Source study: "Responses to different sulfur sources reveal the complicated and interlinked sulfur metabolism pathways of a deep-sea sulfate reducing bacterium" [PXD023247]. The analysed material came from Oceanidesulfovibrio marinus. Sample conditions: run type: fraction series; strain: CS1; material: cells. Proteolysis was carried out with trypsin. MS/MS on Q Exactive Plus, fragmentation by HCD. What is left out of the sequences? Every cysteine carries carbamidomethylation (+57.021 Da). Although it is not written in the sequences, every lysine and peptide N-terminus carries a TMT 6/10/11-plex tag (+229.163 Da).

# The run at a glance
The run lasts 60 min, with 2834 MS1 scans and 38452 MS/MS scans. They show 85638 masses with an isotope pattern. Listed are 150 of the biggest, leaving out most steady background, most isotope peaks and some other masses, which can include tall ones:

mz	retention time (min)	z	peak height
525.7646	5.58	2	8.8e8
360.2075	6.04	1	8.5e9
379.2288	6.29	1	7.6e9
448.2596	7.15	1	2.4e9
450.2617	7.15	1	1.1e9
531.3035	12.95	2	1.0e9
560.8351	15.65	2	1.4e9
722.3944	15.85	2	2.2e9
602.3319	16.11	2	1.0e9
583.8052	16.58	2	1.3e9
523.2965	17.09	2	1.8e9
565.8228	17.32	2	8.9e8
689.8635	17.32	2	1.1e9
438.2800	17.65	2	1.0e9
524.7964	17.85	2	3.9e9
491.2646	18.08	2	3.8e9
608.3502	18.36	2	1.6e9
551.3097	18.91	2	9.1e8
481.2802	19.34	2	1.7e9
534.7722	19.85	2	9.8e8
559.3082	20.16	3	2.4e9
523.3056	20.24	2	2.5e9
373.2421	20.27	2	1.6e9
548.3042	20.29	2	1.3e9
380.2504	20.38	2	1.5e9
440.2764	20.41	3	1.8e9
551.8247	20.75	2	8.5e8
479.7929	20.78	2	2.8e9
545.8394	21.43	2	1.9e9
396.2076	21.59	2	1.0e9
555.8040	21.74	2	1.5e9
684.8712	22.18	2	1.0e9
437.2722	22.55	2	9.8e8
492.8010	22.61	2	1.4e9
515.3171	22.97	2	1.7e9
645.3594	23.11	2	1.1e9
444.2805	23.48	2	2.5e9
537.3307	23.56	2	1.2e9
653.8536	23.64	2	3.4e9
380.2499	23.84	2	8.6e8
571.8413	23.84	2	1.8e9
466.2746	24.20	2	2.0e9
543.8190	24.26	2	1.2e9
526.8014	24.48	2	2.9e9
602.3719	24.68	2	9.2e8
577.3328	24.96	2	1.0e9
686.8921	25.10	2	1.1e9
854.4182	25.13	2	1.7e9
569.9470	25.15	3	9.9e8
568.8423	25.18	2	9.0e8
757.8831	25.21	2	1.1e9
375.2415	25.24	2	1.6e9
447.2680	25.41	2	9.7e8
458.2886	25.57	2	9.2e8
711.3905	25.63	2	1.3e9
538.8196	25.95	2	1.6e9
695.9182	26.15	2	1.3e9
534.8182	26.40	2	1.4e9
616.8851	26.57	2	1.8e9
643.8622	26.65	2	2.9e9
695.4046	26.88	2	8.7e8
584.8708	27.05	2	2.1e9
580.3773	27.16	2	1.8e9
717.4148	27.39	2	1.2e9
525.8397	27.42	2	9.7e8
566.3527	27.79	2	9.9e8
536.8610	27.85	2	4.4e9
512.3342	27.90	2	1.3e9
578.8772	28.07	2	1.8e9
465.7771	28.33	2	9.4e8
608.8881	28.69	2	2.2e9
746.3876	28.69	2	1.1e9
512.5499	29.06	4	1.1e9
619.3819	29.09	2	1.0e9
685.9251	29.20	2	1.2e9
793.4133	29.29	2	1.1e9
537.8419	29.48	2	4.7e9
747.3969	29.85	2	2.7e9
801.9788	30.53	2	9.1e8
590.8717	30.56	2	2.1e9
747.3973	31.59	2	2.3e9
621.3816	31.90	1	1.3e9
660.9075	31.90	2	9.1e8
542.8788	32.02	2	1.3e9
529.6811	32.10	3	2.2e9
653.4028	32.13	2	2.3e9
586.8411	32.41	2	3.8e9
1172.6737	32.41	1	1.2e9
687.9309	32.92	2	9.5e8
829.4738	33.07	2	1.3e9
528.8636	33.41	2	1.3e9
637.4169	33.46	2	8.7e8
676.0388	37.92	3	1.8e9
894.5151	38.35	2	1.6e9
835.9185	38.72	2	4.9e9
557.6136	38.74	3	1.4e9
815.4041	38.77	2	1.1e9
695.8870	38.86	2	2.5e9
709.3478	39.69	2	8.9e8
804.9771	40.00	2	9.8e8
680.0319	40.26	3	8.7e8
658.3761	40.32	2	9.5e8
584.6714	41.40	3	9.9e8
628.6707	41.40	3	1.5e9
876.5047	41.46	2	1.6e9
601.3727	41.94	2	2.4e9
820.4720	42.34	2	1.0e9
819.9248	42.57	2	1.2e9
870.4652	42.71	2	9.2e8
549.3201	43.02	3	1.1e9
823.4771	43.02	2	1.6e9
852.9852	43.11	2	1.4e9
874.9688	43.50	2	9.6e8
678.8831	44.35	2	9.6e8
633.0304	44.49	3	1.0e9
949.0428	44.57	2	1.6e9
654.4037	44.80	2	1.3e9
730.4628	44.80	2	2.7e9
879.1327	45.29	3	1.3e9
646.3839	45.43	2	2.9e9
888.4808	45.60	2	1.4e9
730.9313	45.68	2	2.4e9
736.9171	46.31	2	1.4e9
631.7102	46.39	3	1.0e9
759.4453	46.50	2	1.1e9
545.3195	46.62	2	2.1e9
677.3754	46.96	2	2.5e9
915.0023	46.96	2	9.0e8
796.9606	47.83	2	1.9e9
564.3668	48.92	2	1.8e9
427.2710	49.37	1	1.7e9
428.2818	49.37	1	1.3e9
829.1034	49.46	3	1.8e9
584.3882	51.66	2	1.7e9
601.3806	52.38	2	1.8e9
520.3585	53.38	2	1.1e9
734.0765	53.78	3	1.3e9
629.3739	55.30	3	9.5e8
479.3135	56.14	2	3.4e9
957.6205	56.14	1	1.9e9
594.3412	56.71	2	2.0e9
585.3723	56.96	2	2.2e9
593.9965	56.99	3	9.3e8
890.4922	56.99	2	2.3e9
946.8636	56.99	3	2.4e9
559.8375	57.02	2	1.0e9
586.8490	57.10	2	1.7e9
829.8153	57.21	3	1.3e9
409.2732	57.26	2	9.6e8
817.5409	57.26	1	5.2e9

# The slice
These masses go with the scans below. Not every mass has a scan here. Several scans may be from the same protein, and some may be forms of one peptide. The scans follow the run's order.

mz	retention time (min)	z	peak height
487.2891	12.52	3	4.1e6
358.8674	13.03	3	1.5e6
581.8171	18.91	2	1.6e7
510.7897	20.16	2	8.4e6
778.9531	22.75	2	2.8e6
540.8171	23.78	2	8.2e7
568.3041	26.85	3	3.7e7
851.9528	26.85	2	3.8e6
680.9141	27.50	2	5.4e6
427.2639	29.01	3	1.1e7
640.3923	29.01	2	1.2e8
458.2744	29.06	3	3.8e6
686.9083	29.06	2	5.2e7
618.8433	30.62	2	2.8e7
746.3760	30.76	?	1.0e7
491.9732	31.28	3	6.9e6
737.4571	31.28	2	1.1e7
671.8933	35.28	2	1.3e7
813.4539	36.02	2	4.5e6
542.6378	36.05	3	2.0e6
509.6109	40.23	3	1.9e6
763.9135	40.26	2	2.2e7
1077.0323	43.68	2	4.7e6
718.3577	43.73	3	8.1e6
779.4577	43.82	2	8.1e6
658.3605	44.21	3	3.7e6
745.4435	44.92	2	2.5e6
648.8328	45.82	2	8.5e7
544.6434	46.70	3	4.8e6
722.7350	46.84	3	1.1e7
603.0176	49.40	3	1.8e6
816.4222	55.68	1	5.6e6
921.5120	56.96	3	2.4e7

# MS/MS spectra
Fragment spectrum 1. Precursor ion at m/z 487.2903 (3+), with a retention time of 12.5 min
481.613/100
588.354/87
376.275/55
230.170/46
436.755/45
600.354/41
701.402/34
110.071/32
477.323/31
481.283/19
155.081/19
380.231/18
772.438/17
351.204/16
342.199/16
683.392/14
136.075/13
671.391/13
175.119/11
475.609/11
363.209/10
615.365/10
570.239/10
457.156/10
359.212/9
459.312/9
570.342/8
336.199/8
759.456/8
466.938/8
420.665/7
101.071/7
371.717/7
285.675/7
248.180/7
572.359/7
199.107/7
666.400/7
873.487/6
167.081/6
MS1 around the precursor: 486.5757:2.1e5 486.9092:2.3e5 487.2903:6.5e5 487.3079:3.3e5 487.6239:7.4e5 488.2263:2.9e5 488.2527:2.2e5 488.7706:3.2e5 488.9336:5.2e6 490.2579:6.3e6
Call: LEQALEGGGK - unlikely
From: Polysaccharide deacetylase (DQK91_05390, A0A6P1ZP36), if the peptide is right
Interpreted peaks:
immonium Q	101.071
intact tag	230.170
y1	376.275
precursor-H2O 3+	481.283
precursor-NH3 3+	481.613
a3	572.359
b3	600.354
b4	671.391
y6-NH3	772.438

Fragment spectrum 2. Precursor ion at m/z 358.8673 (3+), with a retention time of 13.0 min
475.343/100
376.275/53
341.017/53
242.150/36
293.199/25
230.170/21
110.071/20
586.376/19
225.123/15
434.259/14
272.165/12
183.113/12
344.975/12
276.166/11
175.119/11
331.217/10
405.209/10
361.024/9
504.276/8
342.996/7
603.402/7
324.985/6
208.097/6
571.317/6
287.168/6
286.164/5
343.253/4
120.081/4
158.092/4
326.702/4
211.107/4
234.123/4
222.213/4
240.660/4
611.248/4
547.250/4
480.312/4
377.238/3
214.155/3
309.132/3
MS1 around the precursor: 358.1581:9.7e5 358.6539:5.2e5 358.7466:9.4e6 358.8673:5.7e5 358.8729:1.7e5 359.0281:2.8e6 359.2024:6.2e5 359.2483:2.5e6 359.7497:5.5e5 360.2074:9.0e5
Call: FGHVETR - confident
From: Cyclic dehypoxanthine futalosine synthase (mqnC, A0ABX6NMS6)
Interpreted peaks:
immonium H	110.071
immonium F	120.081
y1-NH3	158.092
y1	175.119
intact tag	230.170
y2	276.166
b3 2+	286.164
b1	377.238
y3	405.209
b2	434.259
y4	504.276
b3	571.317

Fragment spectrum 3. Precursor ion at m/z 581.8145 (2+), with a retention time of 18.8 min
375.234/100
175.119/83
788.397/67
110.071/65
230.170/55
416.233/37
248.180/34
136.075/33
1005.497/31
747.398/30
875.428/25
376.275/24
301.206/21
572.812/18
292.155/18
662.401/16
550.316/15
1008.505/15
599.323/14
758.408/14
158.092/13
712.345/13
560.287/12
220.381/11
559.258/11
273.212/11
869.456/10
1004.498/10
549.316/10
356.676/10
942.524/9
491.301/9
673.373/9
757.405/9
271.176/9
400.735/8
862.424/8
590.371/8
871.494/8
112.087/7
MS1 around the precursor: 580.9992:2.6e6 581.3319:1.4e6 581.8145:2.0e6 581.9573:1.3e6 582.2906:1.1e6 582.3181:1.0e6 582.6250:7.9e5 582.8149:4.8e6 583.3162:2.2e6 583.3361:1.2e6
Call: ADGSIDSIR - probable
From: Solute-binding protein family 3/N-terminal domain-containing protein (E8L03_10025, A0ABX6NF66)
Interpreted peaks:
immonium R-NH3	112.087
y1-NH3	158.092
y1	175.119
intact tag	230.170
y2-NH3	271.176
a1	273.212
b1	301.206
y3	375.234
b2	416.233
b4	560.287
precursor-H2O 2+	572.812
b5	673.373
y7	747.398
b6	788.397
y8	862.424
b7	875.428

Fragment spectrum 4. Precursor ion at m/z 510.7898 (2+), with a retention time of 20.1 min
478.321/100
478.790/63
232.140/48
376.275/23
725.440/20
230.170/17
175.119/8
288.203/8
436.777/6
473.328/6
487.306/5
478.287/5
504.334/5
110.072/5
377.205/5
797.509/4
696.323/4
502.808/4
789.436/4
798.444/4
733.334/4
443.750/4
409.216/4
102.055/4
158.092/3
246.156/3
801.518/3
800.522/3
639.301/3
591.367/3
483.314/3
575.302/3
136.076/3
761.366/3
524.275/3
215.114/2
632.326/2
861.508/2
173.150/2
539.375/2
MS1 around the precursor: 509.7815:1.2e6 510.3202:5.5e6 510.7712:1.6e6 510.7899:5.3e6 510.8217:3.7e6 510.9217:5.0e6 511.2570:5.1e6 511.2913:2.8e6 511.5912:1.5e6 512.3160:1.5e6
Call: M[Oxidation]LLADGR - confident
From: Radical SAM protein (E8L03_13095, A0ABX6NJF3)
Interpreted peaks:
y1-NH3	158.092
y1	175.119
y2-NH3	215.114
intact tag	230.170
y2	232.140
b1	377.205
precursor-CH4SO 2+	478.790
b3-CH4SO	539.375
b5-CH4SO	725.440
b5	789.436

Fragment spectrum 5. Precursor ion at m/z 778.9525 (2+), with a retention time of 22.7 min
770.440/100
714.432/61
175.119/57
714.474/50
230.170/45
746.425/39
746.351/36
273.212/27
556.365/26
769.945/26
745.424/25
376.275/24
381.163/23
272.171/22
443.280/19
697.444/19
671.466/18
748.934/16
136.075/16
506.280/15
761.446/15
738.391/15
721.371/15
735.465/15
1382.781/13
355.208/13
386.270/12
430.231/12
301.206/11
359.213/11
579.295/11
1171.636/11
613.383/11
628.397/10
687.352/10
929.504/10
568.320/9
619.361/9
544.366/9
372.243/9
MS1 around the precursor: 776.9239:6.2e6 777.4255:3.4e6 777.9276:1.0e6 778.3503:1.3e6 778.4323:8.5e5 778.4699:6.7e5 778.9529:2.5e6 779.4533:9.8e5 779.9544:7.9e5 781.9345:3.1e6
Call: RIETAPGVSLER - possible
From: Methylenetetrahydrofolate--tRNA-(uracil-5-)-methyltransferase TrmFO (trmFO, A0ABX6NER1), if the peptide is right
Interpreted peaks:
y1	175.119
intact tag	230.170
b1	386.270
b3	628.397
precursor-H2O 2+	769.945
precursor-NH3 2+	770.440
y9	929.504
y11	1171.636
b11	1382.781

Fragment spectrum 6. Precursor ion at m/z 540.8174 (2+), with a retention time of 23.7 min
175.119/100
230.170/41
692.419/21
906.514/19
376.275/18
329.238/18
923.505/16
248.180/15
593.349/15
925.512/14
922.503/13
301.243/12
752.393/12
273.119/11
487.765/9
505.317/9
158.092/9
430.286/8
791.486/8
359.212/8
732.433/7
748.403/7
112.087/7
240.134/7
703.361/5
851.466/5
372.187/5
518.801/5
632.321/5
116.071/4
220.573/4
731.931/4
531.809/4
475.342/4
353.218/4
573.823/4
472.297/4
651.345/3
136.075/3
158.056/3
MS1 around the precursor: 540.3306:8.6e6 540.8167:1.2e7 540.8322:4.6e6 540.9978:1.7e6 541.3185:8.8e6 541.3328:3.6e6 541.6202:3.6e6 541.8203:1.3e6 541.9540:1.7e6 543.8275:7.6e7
Call: VTYVVDR - confident
From: Cyclic dehypoxanthine futalosine synthase (mqnC, A0ABX6NMS6)
Interpreted peaks:
immonium R-NH3	112.087
immonium Y	136.075
y1-NH3	158.092
y1	175.119
intact tag	230.170
y2-NH3	273.119
a1	301.243
b1	329.238
y3-NH3	372.187
b2	430.286
precursor-H2O 2+	531.809
b3	593.349
y5	651.345
b4	692.419
y6	752.393
b5	791.486
b6	906.514

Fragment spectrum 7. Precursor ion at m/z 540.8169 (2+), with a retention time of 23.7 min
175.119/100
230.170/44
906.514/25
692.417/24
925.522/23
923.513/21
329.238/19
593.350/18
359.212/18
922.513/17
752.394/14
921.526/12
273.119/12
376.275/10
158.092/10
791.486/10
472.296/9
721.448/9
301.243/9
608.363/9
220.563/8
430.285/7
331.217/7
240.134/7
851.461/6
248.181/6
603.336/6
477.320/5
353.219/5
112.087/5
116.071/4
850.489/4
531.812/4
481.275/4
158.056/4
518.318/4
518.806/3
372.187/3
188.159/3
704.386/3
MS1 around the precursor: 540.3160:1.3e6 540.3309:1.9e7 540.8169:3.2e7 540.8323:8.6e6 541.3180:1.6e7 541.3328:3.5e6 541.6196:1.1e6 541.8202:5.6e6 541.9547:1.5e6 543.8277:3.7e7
The same precursor as scan 6 and at about the same time. The peaks in common include that scan's b1, b2, b3, b4, b5, b6, y1 and y6.
Call: VTYVVDR - confident
From: Cyclic dehypoxanthine futalosine synthase (mqnC, A0ABX6NMS6)
Interpreted peaks:
immonium R-NH3	112.087
y1-NH3	158.092
y1	175.119
intact tag	230.170
y2-NH3	273.119
a1	301.243
b1	329.238
y3-NH3	372.187
b2	430.285
precursor-H2O 2+	531.812
b3	593.350
b4	692.417
y6	752.394
b5	791.486
b6	906.514

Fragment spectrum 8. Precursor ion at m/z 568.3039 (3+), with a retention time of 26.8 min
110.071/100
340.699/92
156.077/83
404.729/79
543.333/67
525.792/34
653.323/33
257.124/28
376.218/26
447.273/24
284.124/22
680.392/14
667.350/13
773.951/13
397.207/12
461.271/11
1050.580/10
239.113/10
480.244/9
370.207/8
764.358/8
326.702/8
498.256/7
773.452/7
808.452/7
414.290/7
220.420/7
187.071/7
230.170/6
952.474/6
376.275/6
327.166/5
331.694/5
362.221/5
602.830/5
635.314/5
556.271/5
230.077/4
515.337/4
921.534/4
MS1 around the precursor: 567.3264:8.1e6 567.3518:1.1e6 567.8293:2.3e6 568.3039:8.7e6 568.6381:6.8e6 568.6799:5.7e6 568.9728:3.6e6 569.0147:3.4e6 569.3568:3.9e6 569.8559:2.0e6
Call: ALEHAGIEPGELTH - confident
From: Beta-ketoacyl-[acyl-carrier-protein] synthase III (fabH, A0ABX6NDF6)
Interpreted peaks:
immonium H	110.071
y1	156.077
GE internal	187.071
intact tag	230.170
y2-H2O	239.113
y2	257.124
EPG internal	284.124
y6 2+	327.166
b4-H2O 2+	331.694
b4 2+	340.699
y3	370.207
b5 2+	376.218
GIEP internal	397.207
b6 2+	404.729
b2	414.290
b7 2+	461.271
PGELT internal	498.256
a3	515.337
b8 2+	525.792
b3	543.333
y5	556.271
b10 2+	602.830
y6-H2O	635.314
y6	653.323
b11 2+	667.350
b4	680.392
y7-H2O	764.358
b6	808.452
b7	921.534
y9	952.474
b8	1050.580

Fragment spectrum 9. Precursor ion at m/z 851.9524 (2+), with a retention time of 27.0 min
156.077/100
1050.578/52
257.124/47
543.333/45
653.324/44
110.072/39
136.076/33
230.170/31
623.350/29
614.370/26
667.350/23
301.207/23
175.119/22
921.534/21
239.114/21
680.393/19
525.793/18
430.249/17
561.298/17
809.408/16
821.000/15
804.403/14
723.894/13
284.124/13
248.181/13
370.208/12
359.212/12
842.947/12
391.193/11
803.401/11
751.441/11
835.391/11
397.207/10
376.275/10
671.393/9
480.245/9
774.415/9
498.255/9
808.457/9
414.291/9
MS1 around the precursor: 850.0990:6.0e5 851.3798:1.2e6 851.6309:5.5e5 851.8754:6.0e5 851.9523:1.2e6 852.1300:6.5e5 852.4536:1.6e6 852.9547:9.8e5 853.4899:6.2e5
Same neutral mass as scan 8, in a different charge state and at about the same time. The peaks in common include that scan's b7, b8, b8 2+, b11 2+, y1, y2, y3 and y6.
Call: ALEHAGIEPGELTH - confident
From: Beta-ketoacyl-[acyl-carrier-protein] synthase III (fabH, A0ABX6NDF6)
Interpreted peaks:
immonium H	110.072
y1	156.077
intact tag	230.170
y2-H2O	239.114
y2	257.124
EPG internal	284.124
b1	301.207
y3	370.208
GIEP internal	397.207
b2	414.291
PGELT internal	498.255
b8 2+	525.793
b3	543.333
y6	653.324
b11 2+	667.350
b4	680.393
b12 2+	723.894
b13 2+	774.415
b6	808.457
precursor-H2O 2+	842.947
b7	921.534
b8	1050.578

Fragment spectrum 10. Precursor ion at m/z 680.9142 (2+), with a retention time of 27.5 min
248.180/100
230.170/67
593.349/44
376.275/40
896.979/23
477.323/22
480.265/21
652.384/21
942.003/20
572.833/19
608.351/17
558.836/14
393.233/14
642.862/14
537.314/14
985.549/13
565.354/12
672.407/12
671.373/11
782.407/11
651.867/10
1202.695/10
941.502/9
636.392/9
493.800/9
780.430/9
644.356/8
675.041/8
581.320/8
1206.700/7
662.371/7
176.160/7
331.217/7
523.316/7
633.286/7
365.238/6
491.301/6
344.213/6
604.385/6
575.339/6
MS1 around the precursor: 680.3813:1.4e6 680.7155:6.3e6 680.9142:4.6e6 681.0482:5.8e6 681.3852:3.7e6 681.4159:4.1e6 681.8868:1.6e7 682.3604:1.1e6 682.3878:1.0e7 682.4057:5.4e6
Call: TNAQLLDK - likely
From: Radical SAM protein (E8L03_13095, A0ABX6NJF3), if the peptide is right
Interpreted peaks:
intact tag	230.170
b1	331.217
y1	376.275
y2	491.301
y3	604.385
b4	644.356
b7	985.549

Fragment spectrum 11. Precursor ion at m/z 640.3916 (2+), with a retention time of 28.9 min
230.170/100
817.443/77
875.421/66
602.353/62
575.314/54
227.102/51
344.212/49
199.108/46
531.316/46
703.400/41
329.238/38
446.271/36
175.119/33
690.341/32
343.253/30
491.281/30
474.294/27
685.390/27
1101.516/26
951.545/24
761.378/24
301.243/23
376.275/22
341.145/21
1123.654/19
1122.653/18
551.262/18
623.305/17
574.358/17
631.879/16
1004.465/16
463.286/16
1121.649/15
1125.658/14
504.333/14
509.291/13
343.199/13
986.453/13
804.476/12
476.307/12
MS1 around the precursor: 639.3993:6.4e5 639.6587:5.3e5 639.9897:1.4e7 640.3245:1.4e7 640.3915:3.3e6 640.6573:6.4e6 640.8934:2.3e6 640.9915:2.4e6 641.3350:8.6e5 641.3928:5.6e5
Call: VFSNVQK - probable
From: Beta-ketoacyl-[acyl-carrier-protein] synthase III (fabH, A0ABX6NDF6)
Interpreted peaks:
intact tag	230.170
a1	301.243
b1	329.238
y1	376.275
b2	476.307
y2	504.333
precursor-NH3 2+	631.879
y5	804.476
y6	951.545
Apparently also in the isolation window: LMGATNPENADEGTIR, 3+, precursor 639.99. Ions: y1 175.119, y4 446.271, b2 474.294, b3 531.316, y5 575.314, b4 602.353, y6 690.341, b5 703.400, y7 761.378, b6 817.443, y8 875.421, y9 1004.465, y10 1101.516

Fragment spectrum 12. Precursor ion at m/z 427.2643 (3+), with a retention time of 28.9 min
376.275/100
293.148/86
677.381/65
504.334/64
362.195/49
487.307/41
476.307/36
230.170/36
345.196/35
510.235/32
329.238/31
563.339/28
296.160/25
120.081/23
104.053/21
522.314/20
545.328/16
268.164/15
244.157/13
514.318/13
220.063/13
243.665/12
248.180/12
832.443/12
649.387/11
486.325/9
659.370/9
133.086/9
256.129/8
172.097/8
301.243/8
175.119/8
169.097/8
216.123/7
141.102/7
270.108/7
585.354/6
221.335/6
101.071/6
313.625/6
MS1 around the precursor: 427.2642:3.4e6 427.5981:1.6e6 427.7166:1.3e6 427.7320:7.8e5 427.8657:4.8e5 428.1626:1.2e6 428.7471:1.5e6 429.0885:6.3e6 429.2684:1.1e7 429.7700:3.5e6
Same neutral mass as scan 11, at another charge and at about the same time. Shared peaks include that scan's b1, b2, y1 and y2.
Call: VFSNVQK - confident
From: Beta-ketoacyl-[acyl-carrier-protein] synthase III (fabH, A0ABX6NDF6)
Interpreted peaks:
immonium Q	101.071
immonium F	120.081
intact tag	230.170
y2-NH3 2+	244.157
a1	301.243
b1	329.238
y1	376.275
b2	476.307
y2-H2O	486.325
y2-NH3	487.307
y2	504.334
b3-H2O	545.328
b3	563.339
a4	649.387
b4-H2O	659.370
b4	677.381

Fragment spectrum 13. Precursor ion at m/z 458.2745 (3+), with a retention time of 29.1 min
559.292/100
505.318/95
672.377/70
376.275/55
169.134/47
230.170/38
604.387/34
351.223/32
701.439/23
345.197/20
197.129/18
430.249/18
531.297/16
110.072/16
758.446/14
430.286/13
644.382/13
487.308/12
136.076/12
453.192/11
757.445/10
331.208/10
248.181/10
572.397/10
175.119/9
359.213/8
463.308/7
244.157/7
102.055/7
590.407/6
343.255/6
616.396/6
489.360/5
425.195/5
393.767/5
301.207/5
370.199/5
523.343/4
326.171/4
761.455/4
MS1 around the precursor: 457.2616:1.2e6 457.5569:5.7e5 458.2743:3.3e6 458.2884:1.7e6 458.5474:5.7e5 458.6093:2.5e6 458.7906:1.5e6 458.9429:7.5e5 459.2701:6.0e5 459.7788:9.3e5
Call: AEELPVEK - confident
From: Glucan biosynthesis protein D (DQK91_08530, A0A6P1ZII5)
Interpreted peaks:
immonium E	102.055
PV-CO internal	169.134
PV internal	197.129
intact tag	230.170
y2-H2O 2+	244.157
b1	301.207
PVE internal	326.171
y4 2+	351.223
y1	376.275
b2	430.249
y2-H2O	487.308
y2	505.318
a3	531.297
b3	559.292
y3	604.387
a4	644.382
b4	672.377
y4	701.439

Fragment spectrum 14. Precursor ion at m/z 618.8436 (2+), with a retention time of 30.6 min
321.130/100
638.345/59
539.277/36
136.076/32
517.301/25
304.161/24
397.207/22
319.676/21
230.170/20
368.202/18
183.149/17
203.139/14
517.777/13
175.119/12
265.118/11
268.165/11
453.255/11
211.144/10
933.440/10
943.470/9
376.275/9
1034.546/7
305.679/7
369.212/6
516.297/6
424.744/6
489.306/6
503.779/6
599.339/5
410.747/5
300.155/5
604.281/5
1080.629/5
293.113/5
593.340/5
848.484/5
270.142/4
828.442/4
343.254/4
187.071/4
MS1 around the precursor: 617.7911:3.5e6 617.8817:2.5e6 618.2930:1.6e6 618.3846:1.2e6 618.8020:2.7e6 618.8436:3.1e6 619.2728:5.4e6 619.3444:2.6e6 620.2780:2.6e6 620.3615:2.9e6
Call: GHDVPIGELA - confident
From: Polysaccharide deacetylase (DQK91_05390, A0A6P1ZP36)
Interpreted peaks:
y2	203.139
intact tag	230.170
PIG internal	268.165
IGE internal	300.155
b5 2+	368.202
PIGE internal	397.207
b6 2+	424.744
b7 2+	453.255
b8 2+	517.777
b3	539.277
y6	599.339
b4	638.345
b6	848.484
b8	1034.546

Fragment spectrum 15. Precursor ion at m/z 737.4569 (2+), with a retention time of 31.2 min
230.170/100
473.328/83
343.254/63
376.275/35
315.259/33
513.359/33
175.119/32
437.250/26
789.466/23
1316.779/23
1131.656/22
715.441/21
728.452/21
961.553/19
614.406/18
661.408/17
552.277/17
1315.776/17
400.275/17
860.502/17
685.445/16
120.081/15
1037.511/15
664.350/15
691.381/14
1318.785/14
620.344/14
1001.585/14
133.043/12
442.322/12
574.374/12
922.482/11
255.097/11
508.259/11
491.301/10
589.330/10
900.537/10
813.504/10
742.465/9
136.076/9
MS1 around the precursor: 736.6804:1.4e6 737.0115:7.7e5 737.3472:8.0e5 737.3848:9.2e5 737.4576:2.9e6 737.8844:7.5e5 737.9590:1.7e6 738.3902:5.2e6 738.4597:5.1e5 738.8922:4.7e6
Call: IGLTAGASTPK - confident
From: 4-hydroxy-3-methylbut-2-enyl diphosphate reductase (ispH, A0ABX6NL49)
Interpreted peaks:
intact tag	230.170
a1	315.259
b1	343.254
y1	376.275
b2	400.275
y2	473.328
b3	513.359
y3	574.374
b4	614.406
y4	661.408
b5	685.445
precursor-H2O 2+	728.452
b6	742.465
y6	789.466
b7	813.504
y7	860.502
b8	900.537
y8	961.553
b9	1001.585
y10	1131.656

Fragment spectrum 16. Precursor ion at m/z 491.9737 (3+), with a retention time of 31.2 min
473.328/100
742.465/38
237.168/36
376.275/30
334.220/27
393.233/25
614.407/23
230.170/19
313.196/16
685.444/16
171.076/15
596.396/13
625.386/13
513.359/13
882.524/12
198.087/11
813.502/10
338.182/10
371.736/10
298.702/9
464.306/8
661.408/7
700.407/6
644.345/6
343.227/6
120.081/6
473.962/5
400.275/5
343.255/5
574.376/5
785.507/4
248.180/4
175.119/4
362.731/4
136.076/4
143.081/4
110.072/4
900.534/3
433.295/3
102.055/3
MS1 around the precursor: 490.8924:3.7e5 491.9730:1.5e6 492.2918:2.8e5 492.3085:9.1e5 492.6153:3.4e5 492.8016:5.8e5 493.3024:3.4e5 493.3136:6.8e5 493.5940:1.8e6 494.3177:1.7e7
Same neutral mass as scan 15, at another charge and at about the same time. Recurring here: scan 15's b5, b6, b7, b8, y1, y2, y3 and y4.
Call: IGLTAGASTPK - confident
From: 4-hydroxy-3-methylbut-2-enyl diphosphate reductase (ispH, A0ABX6NL49)
Interpreted peaks:
intact tag	230.170
y2 2+	237.168
b1	343.255
y1	376.275
b2	400.275
y2	473.328
b3	513.359
y3	574.376
b4-H2O	596.396
b4	614.407
y4	661.408
b5	685.444
b6	742.465
a7	785.507
b7	813.502
b8-H2O	882.524
b8	900.534

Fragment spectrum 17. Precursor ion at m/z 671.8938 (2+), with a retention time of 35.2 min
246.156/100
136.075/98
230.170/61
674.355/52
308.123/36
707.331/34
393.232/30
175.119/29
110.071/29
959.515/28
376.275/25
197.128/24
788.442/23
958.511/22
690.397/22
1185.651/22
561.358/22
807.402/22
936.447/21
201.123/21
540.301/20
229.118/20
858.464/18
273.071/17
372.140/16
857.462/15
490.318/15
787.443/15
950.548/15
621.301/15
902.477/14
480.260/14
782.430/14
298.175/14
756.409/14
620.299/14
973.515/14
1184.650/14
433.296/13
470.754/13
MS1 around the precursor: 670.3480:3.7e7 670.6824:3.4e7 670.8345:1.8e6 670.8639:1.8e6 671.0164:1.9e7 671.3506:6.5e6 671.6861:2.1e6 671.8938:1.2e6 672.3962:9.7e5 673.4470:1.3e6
Call: YFIEAGGK - confident
From: Uncharacterized protein (DQK91_15585, A0A6P1ZGZ1)
Interpreted peaks:
immonium Y	136.075
intact tag	230.170
y1	376.275
b1	393.232
y2	433.296
y3	490.318
b2	540.301
y4	561.358
y5	690.397
b4	782.430
y7	950.548
Apparently also in the isolation window: SEIDLSTVEVSSTADAR, 3+, precursor 670.35. Ions: y1 175.119, y2 246.156, y6 620.299, b4 674.355, y7 707.331, b5 787.443

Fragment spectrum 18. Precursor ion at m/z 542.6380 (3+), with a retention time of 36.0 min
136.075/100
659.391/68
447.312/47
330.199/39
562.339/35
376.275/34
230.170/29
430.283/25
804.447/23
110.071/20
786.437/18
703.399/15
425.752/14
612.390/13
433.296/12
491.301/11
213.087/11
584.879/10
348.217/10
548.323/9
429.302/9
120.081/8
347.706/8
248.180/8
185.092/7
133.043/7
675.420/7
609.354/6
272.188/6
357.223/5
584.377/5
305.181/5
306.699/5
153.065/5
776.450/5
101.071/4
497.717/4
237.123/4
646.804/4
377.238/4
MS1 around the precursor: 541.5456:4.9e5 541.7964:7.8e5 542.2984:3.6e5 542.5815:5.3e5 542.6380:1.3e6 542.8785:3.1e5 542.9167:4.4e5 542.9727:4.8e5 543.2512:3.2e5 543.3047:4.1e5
Call: SLLCTYPDAK - confident
From: Beta-ketoacyl-[acyl-carrier-protein] synthase III (fabH, A0ABX6NDF6)
Interpreted peaks:
immonium C(cam)	133.043
immonium Y	136.075
PD-CO internal	185.092
PD internal	213.087
intact tag	230.170
y4 2+	330.199
y1	376.275
y2-H2O	429.302
b2	430.283
y2	447.312
y3	562.339
y4	659.391
b4	703.399
a5	776.450
b5-H2O	786.437
b5	804.447

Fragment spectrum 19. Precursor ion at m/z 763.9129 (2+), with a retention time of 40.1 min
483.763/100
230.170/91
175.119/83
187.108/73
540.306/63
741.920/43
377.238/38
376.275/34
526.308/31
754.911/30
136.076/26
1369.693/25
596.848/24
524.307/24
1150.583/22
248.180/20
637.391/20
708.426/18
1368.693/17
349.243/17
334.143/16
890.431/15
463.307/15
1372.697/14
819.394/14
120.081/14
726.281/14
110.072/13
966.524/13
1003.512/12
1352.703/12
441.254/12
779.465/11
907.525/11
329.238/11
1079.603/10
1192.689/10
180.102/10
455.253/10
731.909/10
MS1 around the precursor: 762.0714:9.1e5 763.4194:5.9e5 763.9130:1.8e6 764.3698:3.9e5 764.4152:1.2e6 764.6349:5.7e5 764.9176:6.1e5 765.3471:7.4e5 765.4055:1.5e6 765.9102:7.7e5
Call: FFLAAQTTQDR - confident
From: 4-hydroxy-3-methylbut-2-enyl diphosphate reductase (ispH, A0ABX6NL49)
Interpreted peaks:
immonium F	120.081
y1	175.119
intact tag	230.170
a1	349.243
b1	377.238
b2	524.307
b3	637.391
b4	708.426
precursor-H2O 2+	754.911
b5	779.465
y7	819.394
y8	890.431
b6	907.525
y9	1003.512
y10	1150.583
b10	1352.703

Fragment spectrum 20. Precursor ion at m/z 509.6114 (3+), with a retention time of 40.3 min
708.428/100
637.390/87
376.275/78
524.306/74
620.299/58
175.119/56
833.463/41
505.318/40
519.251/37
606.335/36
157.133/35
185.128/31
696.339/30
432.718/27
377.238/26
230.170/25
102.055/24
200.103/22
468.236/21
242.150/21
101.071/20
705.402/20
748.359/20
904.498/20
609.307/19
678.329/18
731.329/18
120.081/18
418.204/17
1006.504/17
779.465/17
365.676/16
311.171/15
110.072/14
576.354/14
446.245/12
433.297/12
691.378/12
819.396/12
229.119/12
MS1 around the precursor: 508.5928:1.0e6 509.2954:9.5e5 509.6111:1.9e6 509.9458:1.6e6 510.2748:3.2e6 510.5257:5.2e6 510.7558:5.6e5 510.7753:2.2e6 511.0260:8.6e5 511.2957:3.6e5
Same neutral mass as scan 19, at another charge and at about the same time. Shared peaks include that scan's b1, b2, b3, b4, b5, y1 and y7.
Call: FFLAAQTTQDR - confident
From: 4-hydroxy-3-methylbut-2-enyl diphosphate reductase (ispH, A0ABX6NL49)
Interpreted peaks:
immonium Q	101.071
immonium F	120.081
LA-CO internal	157.133
y1	175.119
LA internal	185.128
AQ internal	200.103
intact tag	230.170
y6-H2O 2+	365.676
b1	377.238
y3	418.204
y4	519.251
b2	524.306
y5	620.299
b3	637.390
b4	708.428
y6-NH3	731.329
y6	748.359
b5	779.465
y7	819.396
Apparently also in the isolation window: ESYSPAAAIVEDAEK, 4+, precursor 510.27. Ions: y1 376.275, b2 446.245, y2 505.318, y3 576.354, b3 609.307, y4 691.378, b4 696.339, b8 1006.504

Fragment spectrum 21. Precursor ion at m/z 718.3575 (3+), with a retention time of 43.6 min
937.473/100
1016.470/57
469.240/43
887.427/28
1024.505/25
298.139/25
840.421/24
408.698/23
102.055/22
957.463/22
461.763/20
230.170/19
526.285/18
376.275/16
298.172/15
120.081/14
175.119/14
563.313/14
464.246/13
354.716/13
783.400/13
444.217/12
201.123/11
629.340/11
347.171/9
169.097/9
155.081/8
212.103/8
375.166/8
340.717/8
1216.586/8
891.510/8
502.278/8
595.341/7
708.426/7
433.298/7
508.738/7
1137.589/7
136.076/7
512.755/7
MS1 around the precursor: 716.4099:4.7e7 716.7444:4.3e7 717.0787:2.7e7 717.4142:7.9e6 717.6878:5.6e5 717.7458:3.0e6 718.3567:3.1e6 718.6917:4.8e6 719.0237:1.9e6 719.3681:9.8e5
Call: WMGDPAELSPGGYVTSTR - confident
From: Glucan biosynthesis protein D (DQK91_08530, A0A6P1ZII5)
Interpreted peaks:
immonium E	102.055
immonium Y	136.076
PG internal	155.081
PA internal	169.097
y1	175.119
LS internal	201.123
PGG internal	212.103
intact tag	230.170
PAE internal	298.139
PGGY internal	375.166
y4	464.246
y9 2+	469.240
y10 2+	512.755
y5	563.313
y7	783.400
y8	840.421
b6	887.427
y9	937.473
b7	1016.470
y10	1024.505
y11	1137.589
b9	1216.586

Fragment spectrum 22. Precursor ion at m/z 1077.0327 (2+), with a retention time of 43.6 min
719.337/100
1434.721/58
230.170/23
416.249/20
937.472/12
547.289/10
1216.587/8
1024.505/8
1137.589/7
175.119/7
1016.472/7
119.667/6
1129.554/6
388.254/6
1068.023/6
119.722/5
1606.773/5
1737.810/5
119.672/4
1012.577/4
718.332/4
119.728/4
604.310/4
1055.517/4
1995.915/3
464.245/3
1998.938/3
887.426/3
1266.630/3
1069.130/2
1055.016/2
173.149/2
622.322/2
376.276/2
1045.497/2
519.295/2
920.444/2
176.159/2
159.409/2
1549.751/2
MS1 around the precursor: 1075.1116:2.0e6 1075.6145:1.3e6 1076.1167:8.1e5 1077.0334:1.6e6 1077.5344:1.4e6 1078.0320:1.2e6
The same neutral mass as scan 21, in a different charge state and at about the same time. Recurring here: scan 21's b6, b7, b9, y1, y4, y9, y10 and y11.
Call: WMGDPAELSPGGYVTSTR - confident
From: Glucan biosynthesis protein D (DQK91_08530, A0A6P1ZII5)
Interpreted peaks:
y1	175.119
intact tag	230.170
a1	388.254
b1	416.249
y4	464.245
a2	519.295
b2	547.289
b3	604.310
b4	719.337
b6	887.426
y9-NH3	920.444
y9	937.472
b7	1016.472
y10	1024.505
precursor-H2O 2+	1068.023
b8	1129.554
y11	1137.589
b9	1216.587
y12	1266.630
y14	1434.721
y15	1549.751
y16	1606.773
y17	1737.810

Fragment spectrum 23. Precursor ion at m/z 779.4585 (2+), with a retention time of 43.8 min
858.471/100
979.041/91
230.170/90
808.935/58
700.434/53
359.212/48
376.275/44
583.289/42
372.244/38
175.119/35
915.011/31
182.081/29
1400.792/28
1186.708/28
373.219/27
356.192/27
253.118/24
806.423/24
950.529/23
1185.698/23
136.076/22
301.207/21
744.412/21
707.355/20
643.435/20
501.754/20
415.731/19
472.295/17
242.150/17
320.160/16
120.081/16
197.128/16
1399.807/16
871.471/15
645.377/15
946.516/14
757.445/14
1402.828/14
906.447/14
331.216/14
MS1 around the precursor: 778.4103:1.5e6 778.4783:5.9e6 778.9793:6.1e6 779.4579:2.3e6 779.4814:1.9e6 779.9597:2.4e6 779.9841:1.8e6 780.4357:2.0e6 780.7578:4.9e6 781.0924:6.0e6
Call: ELGLTDTIIPTR - probable
From: TrkA family potassium uptake protein (E8L03_18615, A0ABX6NMF7)
Interpreted peaks:
y1	175.119
intact tag	230.170
a1	331.216
y3-NH3	356.192
b1	359.212
y3	373.219
b2	472.295
y6	700.434
b6	858.471
b9	1185.698
b9 iso1	1186.708

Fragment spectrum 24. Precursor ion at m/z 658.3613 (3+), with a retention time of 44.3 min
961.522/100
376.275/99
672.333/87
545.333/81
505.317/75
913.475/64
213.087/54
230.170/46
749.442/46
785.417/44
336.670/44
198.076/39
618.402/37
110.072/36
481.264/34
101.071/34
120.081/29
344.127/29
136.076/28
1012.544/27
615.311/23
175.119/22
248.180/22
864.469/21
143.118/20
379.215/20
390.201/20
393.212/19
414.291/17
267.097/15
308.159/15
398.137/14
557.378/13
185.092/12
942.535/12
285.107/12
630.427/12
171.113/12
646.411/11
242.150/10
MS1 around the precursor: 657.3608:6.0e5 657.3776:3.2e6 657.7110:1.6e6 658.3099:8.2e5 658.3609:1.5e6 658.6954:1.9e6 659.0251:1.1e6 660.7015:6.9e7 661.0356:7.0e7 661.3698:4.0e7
Call: CPQGIQVPDMLEK - confident
From: Aldo/keto reductase (E8L03_07245, A0ABX6NDQ0)
Interpreted peaks:
immonium Q	101.071
GI-CO internal	143.118
GI internal	171.113
PD-CO internal	185.092
PD internal	213.087
intact tag	230.170
IQ internal	242.150
PDM internal	344.127
y1	376.275
b1	390.201
y6 2+	481.264
y2	505.317
b3	615.311
y3	618.402
b4	672.333
y4	749.442
b5	785.417
y5	864.469
b6	913.475
y6	961.522
b7	1012.544

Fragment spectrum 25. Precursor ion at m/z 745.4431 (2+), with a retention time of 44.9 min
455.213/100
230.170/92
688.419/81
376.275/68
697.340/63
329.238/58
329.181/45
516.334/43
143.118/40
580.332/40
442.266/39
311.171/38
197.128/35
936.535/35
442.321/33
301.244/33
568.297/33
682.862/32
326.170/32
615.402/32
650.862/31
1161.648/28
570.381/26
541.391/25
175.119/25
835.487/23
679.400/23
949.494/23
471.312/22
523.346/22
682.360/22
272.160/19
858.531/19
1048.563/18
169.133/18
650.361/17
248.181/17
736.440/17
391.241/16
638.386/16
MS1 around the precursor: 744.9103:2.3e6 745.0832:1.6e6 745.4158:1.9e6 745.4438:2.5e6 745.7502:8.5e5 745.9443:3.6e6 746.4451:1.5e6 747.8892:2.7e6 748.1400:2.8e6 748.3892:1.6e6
Call: VLVTASEVLSSR - probable
From: Beta-ketoacyl-[acyl-carrier-protein] synthase III (fabH, A0ABX6NDF6)
Interpreted peaks:
y1	175.119
intact tag	230.170
a1	301.244
b1	329.238
b2	442.321
b3	541.391
precursor-H2O 2+	736.440
y9	949.494
y10	1048.563
y11	1161.648

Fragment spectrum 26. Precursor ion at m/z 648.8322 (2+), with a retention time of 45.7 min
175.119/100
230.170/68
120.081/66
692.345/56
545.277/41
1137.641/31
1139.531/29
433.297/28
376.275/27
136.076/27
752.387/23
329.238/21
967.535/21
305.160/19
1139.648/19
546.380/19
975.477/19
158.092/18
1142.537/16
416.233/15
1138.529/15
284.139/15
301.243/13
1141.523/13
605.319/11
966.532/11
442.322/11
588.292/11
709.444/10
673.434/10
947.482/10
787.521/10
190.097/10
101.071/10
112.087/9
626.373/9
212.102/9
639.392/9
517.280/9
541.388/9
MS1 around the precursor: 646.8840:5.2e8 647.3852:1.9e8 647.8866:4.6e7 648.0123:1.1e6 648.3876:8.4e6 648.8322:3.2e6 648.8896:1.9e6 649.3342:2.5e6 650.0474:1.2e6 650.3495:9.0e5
Call: GEEFPWFR - confident
From: Glucan biosynthesis protein D (DQK91_08530, A0A6P1ZII5)
Interpreted peaks:
immonium R-NH3	112.087
immonium F	120.081
y1-NH3	158.092
y1	175.119
intact tag	230.170
PW internal	284.139
y2-NH3	305.160
b2	416.233
a3	517.280
b3	545.277
y4-NH3	588.292
y4	605.319
b4	692.345
y5	752.387
a6	947.482
b6	975.477

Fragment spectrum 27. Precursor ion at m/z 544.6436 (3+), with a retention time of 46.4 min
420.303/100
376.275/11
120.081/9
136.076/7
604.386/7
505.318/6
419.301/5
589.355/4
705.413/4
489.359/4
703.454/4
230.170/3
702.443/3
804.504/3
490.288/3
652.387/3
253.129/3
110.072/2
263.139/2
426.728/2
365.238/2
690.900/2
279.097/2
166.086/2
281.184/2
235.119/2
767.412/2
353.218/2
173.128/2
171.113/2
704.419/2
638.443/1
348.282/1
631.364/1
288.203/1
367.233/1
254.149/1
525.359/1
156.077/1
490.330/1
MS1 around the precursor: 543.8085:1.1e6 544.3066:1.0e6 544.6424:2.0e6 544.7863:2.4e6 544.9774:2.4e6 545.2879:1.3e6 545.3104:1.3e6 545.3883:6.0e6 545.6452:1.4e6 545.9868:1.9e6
Call: M[Oxidation]IVIYDFEK - confident
From: Uncharacterized protein (DQK91_15585, A0A6P1ZGZ1)
Interpreted peaks:
immonium F	120.081
immonium Y	136.076
intact tag	230.170
y1	376.275
b2	490.288
y2	505.318
b3-CH4SO	525.359
b3	589.355
b4-CH4SO	638.443
y3	652.387
b4	702.443
y4	767.412

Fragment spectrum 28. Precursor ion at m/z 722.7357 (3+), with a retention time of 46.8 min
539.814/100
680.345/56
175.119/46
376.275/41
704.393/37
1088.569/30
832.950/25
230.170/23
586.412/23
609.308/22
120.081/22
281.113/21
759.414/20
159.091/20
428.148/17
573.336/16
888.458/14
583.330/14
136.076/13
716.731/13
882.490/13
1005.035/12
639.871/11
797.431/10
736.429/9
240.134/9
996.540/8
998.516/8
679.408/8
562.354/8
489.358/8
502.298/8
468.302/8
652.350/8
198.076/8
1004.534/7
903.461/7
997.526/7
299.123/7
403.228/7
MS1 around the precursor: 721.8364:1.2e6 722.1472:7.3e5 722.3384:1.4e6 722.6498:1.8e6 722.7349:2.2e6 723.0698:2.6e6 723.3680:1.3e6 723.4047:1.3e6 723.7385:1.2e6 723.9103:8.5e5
Call: NRPVGPLDSLEWAVVER - confident
From: Polysaccharide deacetylase (DQK91_05390, A0A6P1ZP36)
Interpreted peaks:
immonium W	159.091
y1	175.119
intact tag	230.170
y3	403.228
y4	502.298
b8 2+	539.814
y5	573.336
b9 2+	583.330
b10 2+	639.871
b4-NH3	679.408
b11 2+	704.393
precursor-H2O 3+	716.731
b5-NH3	736.429
y6	759.414
b12 2+	797.431
b13 2+	832.950
b14 2+	882.490
y7	888.458
b16 2+	996.540
y9	1088.569

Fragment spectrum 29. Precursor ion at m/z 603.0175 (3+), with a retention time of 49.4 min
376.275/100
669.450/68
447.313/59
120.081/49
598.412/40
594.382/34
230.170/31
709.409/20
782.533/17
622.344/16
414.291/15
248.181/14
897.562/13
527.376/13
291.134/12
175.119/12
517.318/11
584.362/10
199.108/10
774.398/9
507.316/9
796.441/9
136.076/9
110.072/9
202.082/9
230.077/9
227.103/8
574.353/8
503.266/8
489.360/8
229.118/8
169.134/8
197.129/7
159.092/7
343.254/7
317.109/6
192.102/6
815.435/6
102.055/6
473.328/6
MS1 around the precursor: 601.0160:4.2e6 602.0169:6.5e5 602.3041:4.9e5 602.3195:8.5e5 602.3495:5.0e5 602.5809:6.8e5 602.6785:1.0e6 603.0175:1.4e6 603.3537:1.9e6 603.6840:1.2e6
Call: none found

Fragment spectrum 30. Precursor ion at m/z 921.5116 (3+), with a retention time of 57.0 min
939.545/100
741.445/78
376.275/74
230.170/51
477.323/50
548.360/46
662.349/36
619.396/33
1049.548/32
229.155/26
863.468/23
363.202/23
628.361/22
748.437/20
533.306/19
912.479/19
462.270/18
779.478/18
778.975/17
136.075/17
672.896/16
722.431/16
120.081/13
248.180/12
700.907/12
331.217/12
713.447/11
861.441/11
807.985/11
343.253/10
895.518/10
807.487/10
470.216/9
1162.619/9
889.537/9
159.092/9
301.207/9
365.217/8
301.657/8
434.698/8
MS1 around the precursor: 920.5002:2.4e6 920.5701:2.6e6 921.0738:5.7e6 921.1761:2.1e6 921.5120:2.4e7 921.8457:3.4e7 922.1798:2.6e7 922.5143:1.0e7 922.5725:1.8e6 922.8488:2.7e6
Call: GGNLGLPTPPPAVAEIWDEAATK - confident
From: Aldo/keto reductase (E8L03_07245, A0ABX6NDQ0)
Interpreted peaks:
immonium W	159.092
intact tag	230.170
PPPA internal	363.202
PPAV internal	365.217
y1	376.275
PPPAV internal	462.270
y2	477.323
PPPAVA internal	533.306
y3	548.360
y4	619.396
b5	628.361
a6	713.447
b6	741.445
y5	748.437
y6	863.468
b8	939.545
y7	1049.548
y8	1162.619

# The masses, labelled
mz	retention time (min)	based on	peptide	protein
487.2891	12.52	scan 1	LEQALEGGGK (only a guess)	Polysaccharide deacetylase (A0A6P1ZP36), if the peptide is right
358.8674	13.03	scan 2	FGHVETR	mqnC
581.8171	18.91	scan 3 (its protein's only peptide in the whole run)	ADGSIDSIR	Solute-binding protein family 3/N-terminal domain-containing protein (A0ABX6NF66) (rests on one peptide)
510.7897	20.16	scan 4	M[Oxidation]LLADGR	Radical SAM protein (A0ABX6NJF3)
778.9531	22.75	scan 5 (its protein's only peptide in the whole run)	RIETAPGVSLER (only a guess)	trmFO, if the peptide is right (rests on one peptide)
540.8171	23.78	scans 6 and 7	VTYVVDR	mqnC
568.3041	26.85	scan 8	ALEHAGIEPGELTH	fabH
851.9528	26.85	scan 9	ALEHAGIEPGELTH	fabH
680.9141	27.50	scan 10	TNAQLLDK (uncertain)	Radical SAM protein (A0ABX6NJF3), if the peptide is right
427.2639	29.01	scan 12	VFSNVQK	fabH
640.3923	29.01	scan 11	VFSNVQK	fabH
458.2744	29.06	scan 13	AEELPVEK	Glucan biosynthesis protein D (A0A6P1ZII5)
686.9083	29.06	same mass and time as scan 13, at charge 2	AEELPVEK	Glucan biosynthesis protein D (A0A6P1ZII5)
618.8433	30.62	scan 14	GHDVPIGELA	Polysaccharide deacetylase (A0A6P1ZP36)
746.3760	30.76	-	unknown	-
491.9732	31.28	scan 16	IGLTAGASTPK	ispH
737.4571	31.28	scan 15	IGLTAGASTPK	ispH
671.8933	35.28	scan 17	YFIEAGGK	Uncharacterized protein (A0A6P1ZGZ1)
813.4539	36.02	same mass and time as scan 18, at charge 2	SLLCTYPDAK	fabH
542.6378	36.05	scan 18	SLLCTYPDAK	fabH
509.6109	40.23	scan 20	FFLAAQTTQDR	ispH
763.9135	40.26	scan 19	FFLAAQTTQDR	ispH
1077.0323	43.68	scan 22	WMGDPAELSPGGYVTSTR	Glucan biosynthesis protein D (A0A6P1ZII5)
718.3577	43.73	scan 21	WMGDPAELSPGGYVTSTR	Glucan biosynthesis protein D (A0A6P1ZII5)
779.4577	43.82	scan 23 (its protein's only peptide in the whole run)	ELGLTDTIIPTR	TrkA family potassium uptake protein (A0ABX6NMF7) (rests on one peptide)
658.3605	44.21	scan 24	CPQGIQVPDMLEK	Aldo/keto reductase (A0ABX6NDQ0)
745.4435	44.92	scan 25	VLVTASEVLSSR	fabH
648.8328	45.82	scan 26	GEEFPWFR	Glucan biosynthesis protein D (A0A6P1ZII5)
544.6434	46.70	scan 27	M[Oxidation]IVIYDFEK	Uncharacterized protein (A0A6P1ZGZ1)
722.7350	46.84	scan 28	NRPVGPLDSLEWAVVER	Polysaccharide deacetylase (A0A6P1ZP36)
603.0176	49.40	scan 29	unknown	-
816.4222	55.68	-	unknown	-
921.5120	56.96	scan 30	GGNLGLPTPPPAVAEIWDEAATK	Aldo/keto reductase (A0ABX6NDQ0)

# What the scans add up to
- Scans 2, 6 and 7: 2 peptides of Cyclic dehypoxanthine futalosine synthase (mqnC, A0ABX6NMS6). These scans cover residues 64-70 and 230-236 of its 381 residues.
- Scans 8, 9, 11, 12, 18 and 25: 4 peptides of Beta-ketoacyl-[acyl-carrier-protein] synthase III (fabH, A0ABX6NDF6). These scans cover residues 66-79, 128-149 and 280-286 of its 332 residues.
- Scans 13, 21, 22 and 26: 3 peptides of Glucan biosynthesis protein D (DQK91_08530, A0A6P1ZII5). These scans cover residues 123-130, 203-210 and 409-426 of its 544 residues.
- Scans 14 and 28: 2 peptides of Polysaccharide deacetylase (DQK91_05390, A0A6P1ZP36). These scans cover residues 195-211 and 507-516 of its 516 residues. Scan 1 may belong here too.
- Scans 15, 16, 19 and 20: 2 peptides of 4-hydroxy-3-methylbut-2-enyl diphosphate reductase (ispH, A0ABX6NL49). These scans cover residues 149-159 and 249-259 of its 272 residues.
- Scans 17 and 27: 2 peptides of Uncharacterized protein (DQK91_15585, A0A6P1ZGZ1). These scans cover residues 1-9 and 18-25 of its 146 residues.
- Scans 24 and 30: 2 peptides of Aldo/keto reductase (E8L03_07245, A0ABX6NDQ0). These scans cover residues 206-228 and 363-375 of its 400 residues.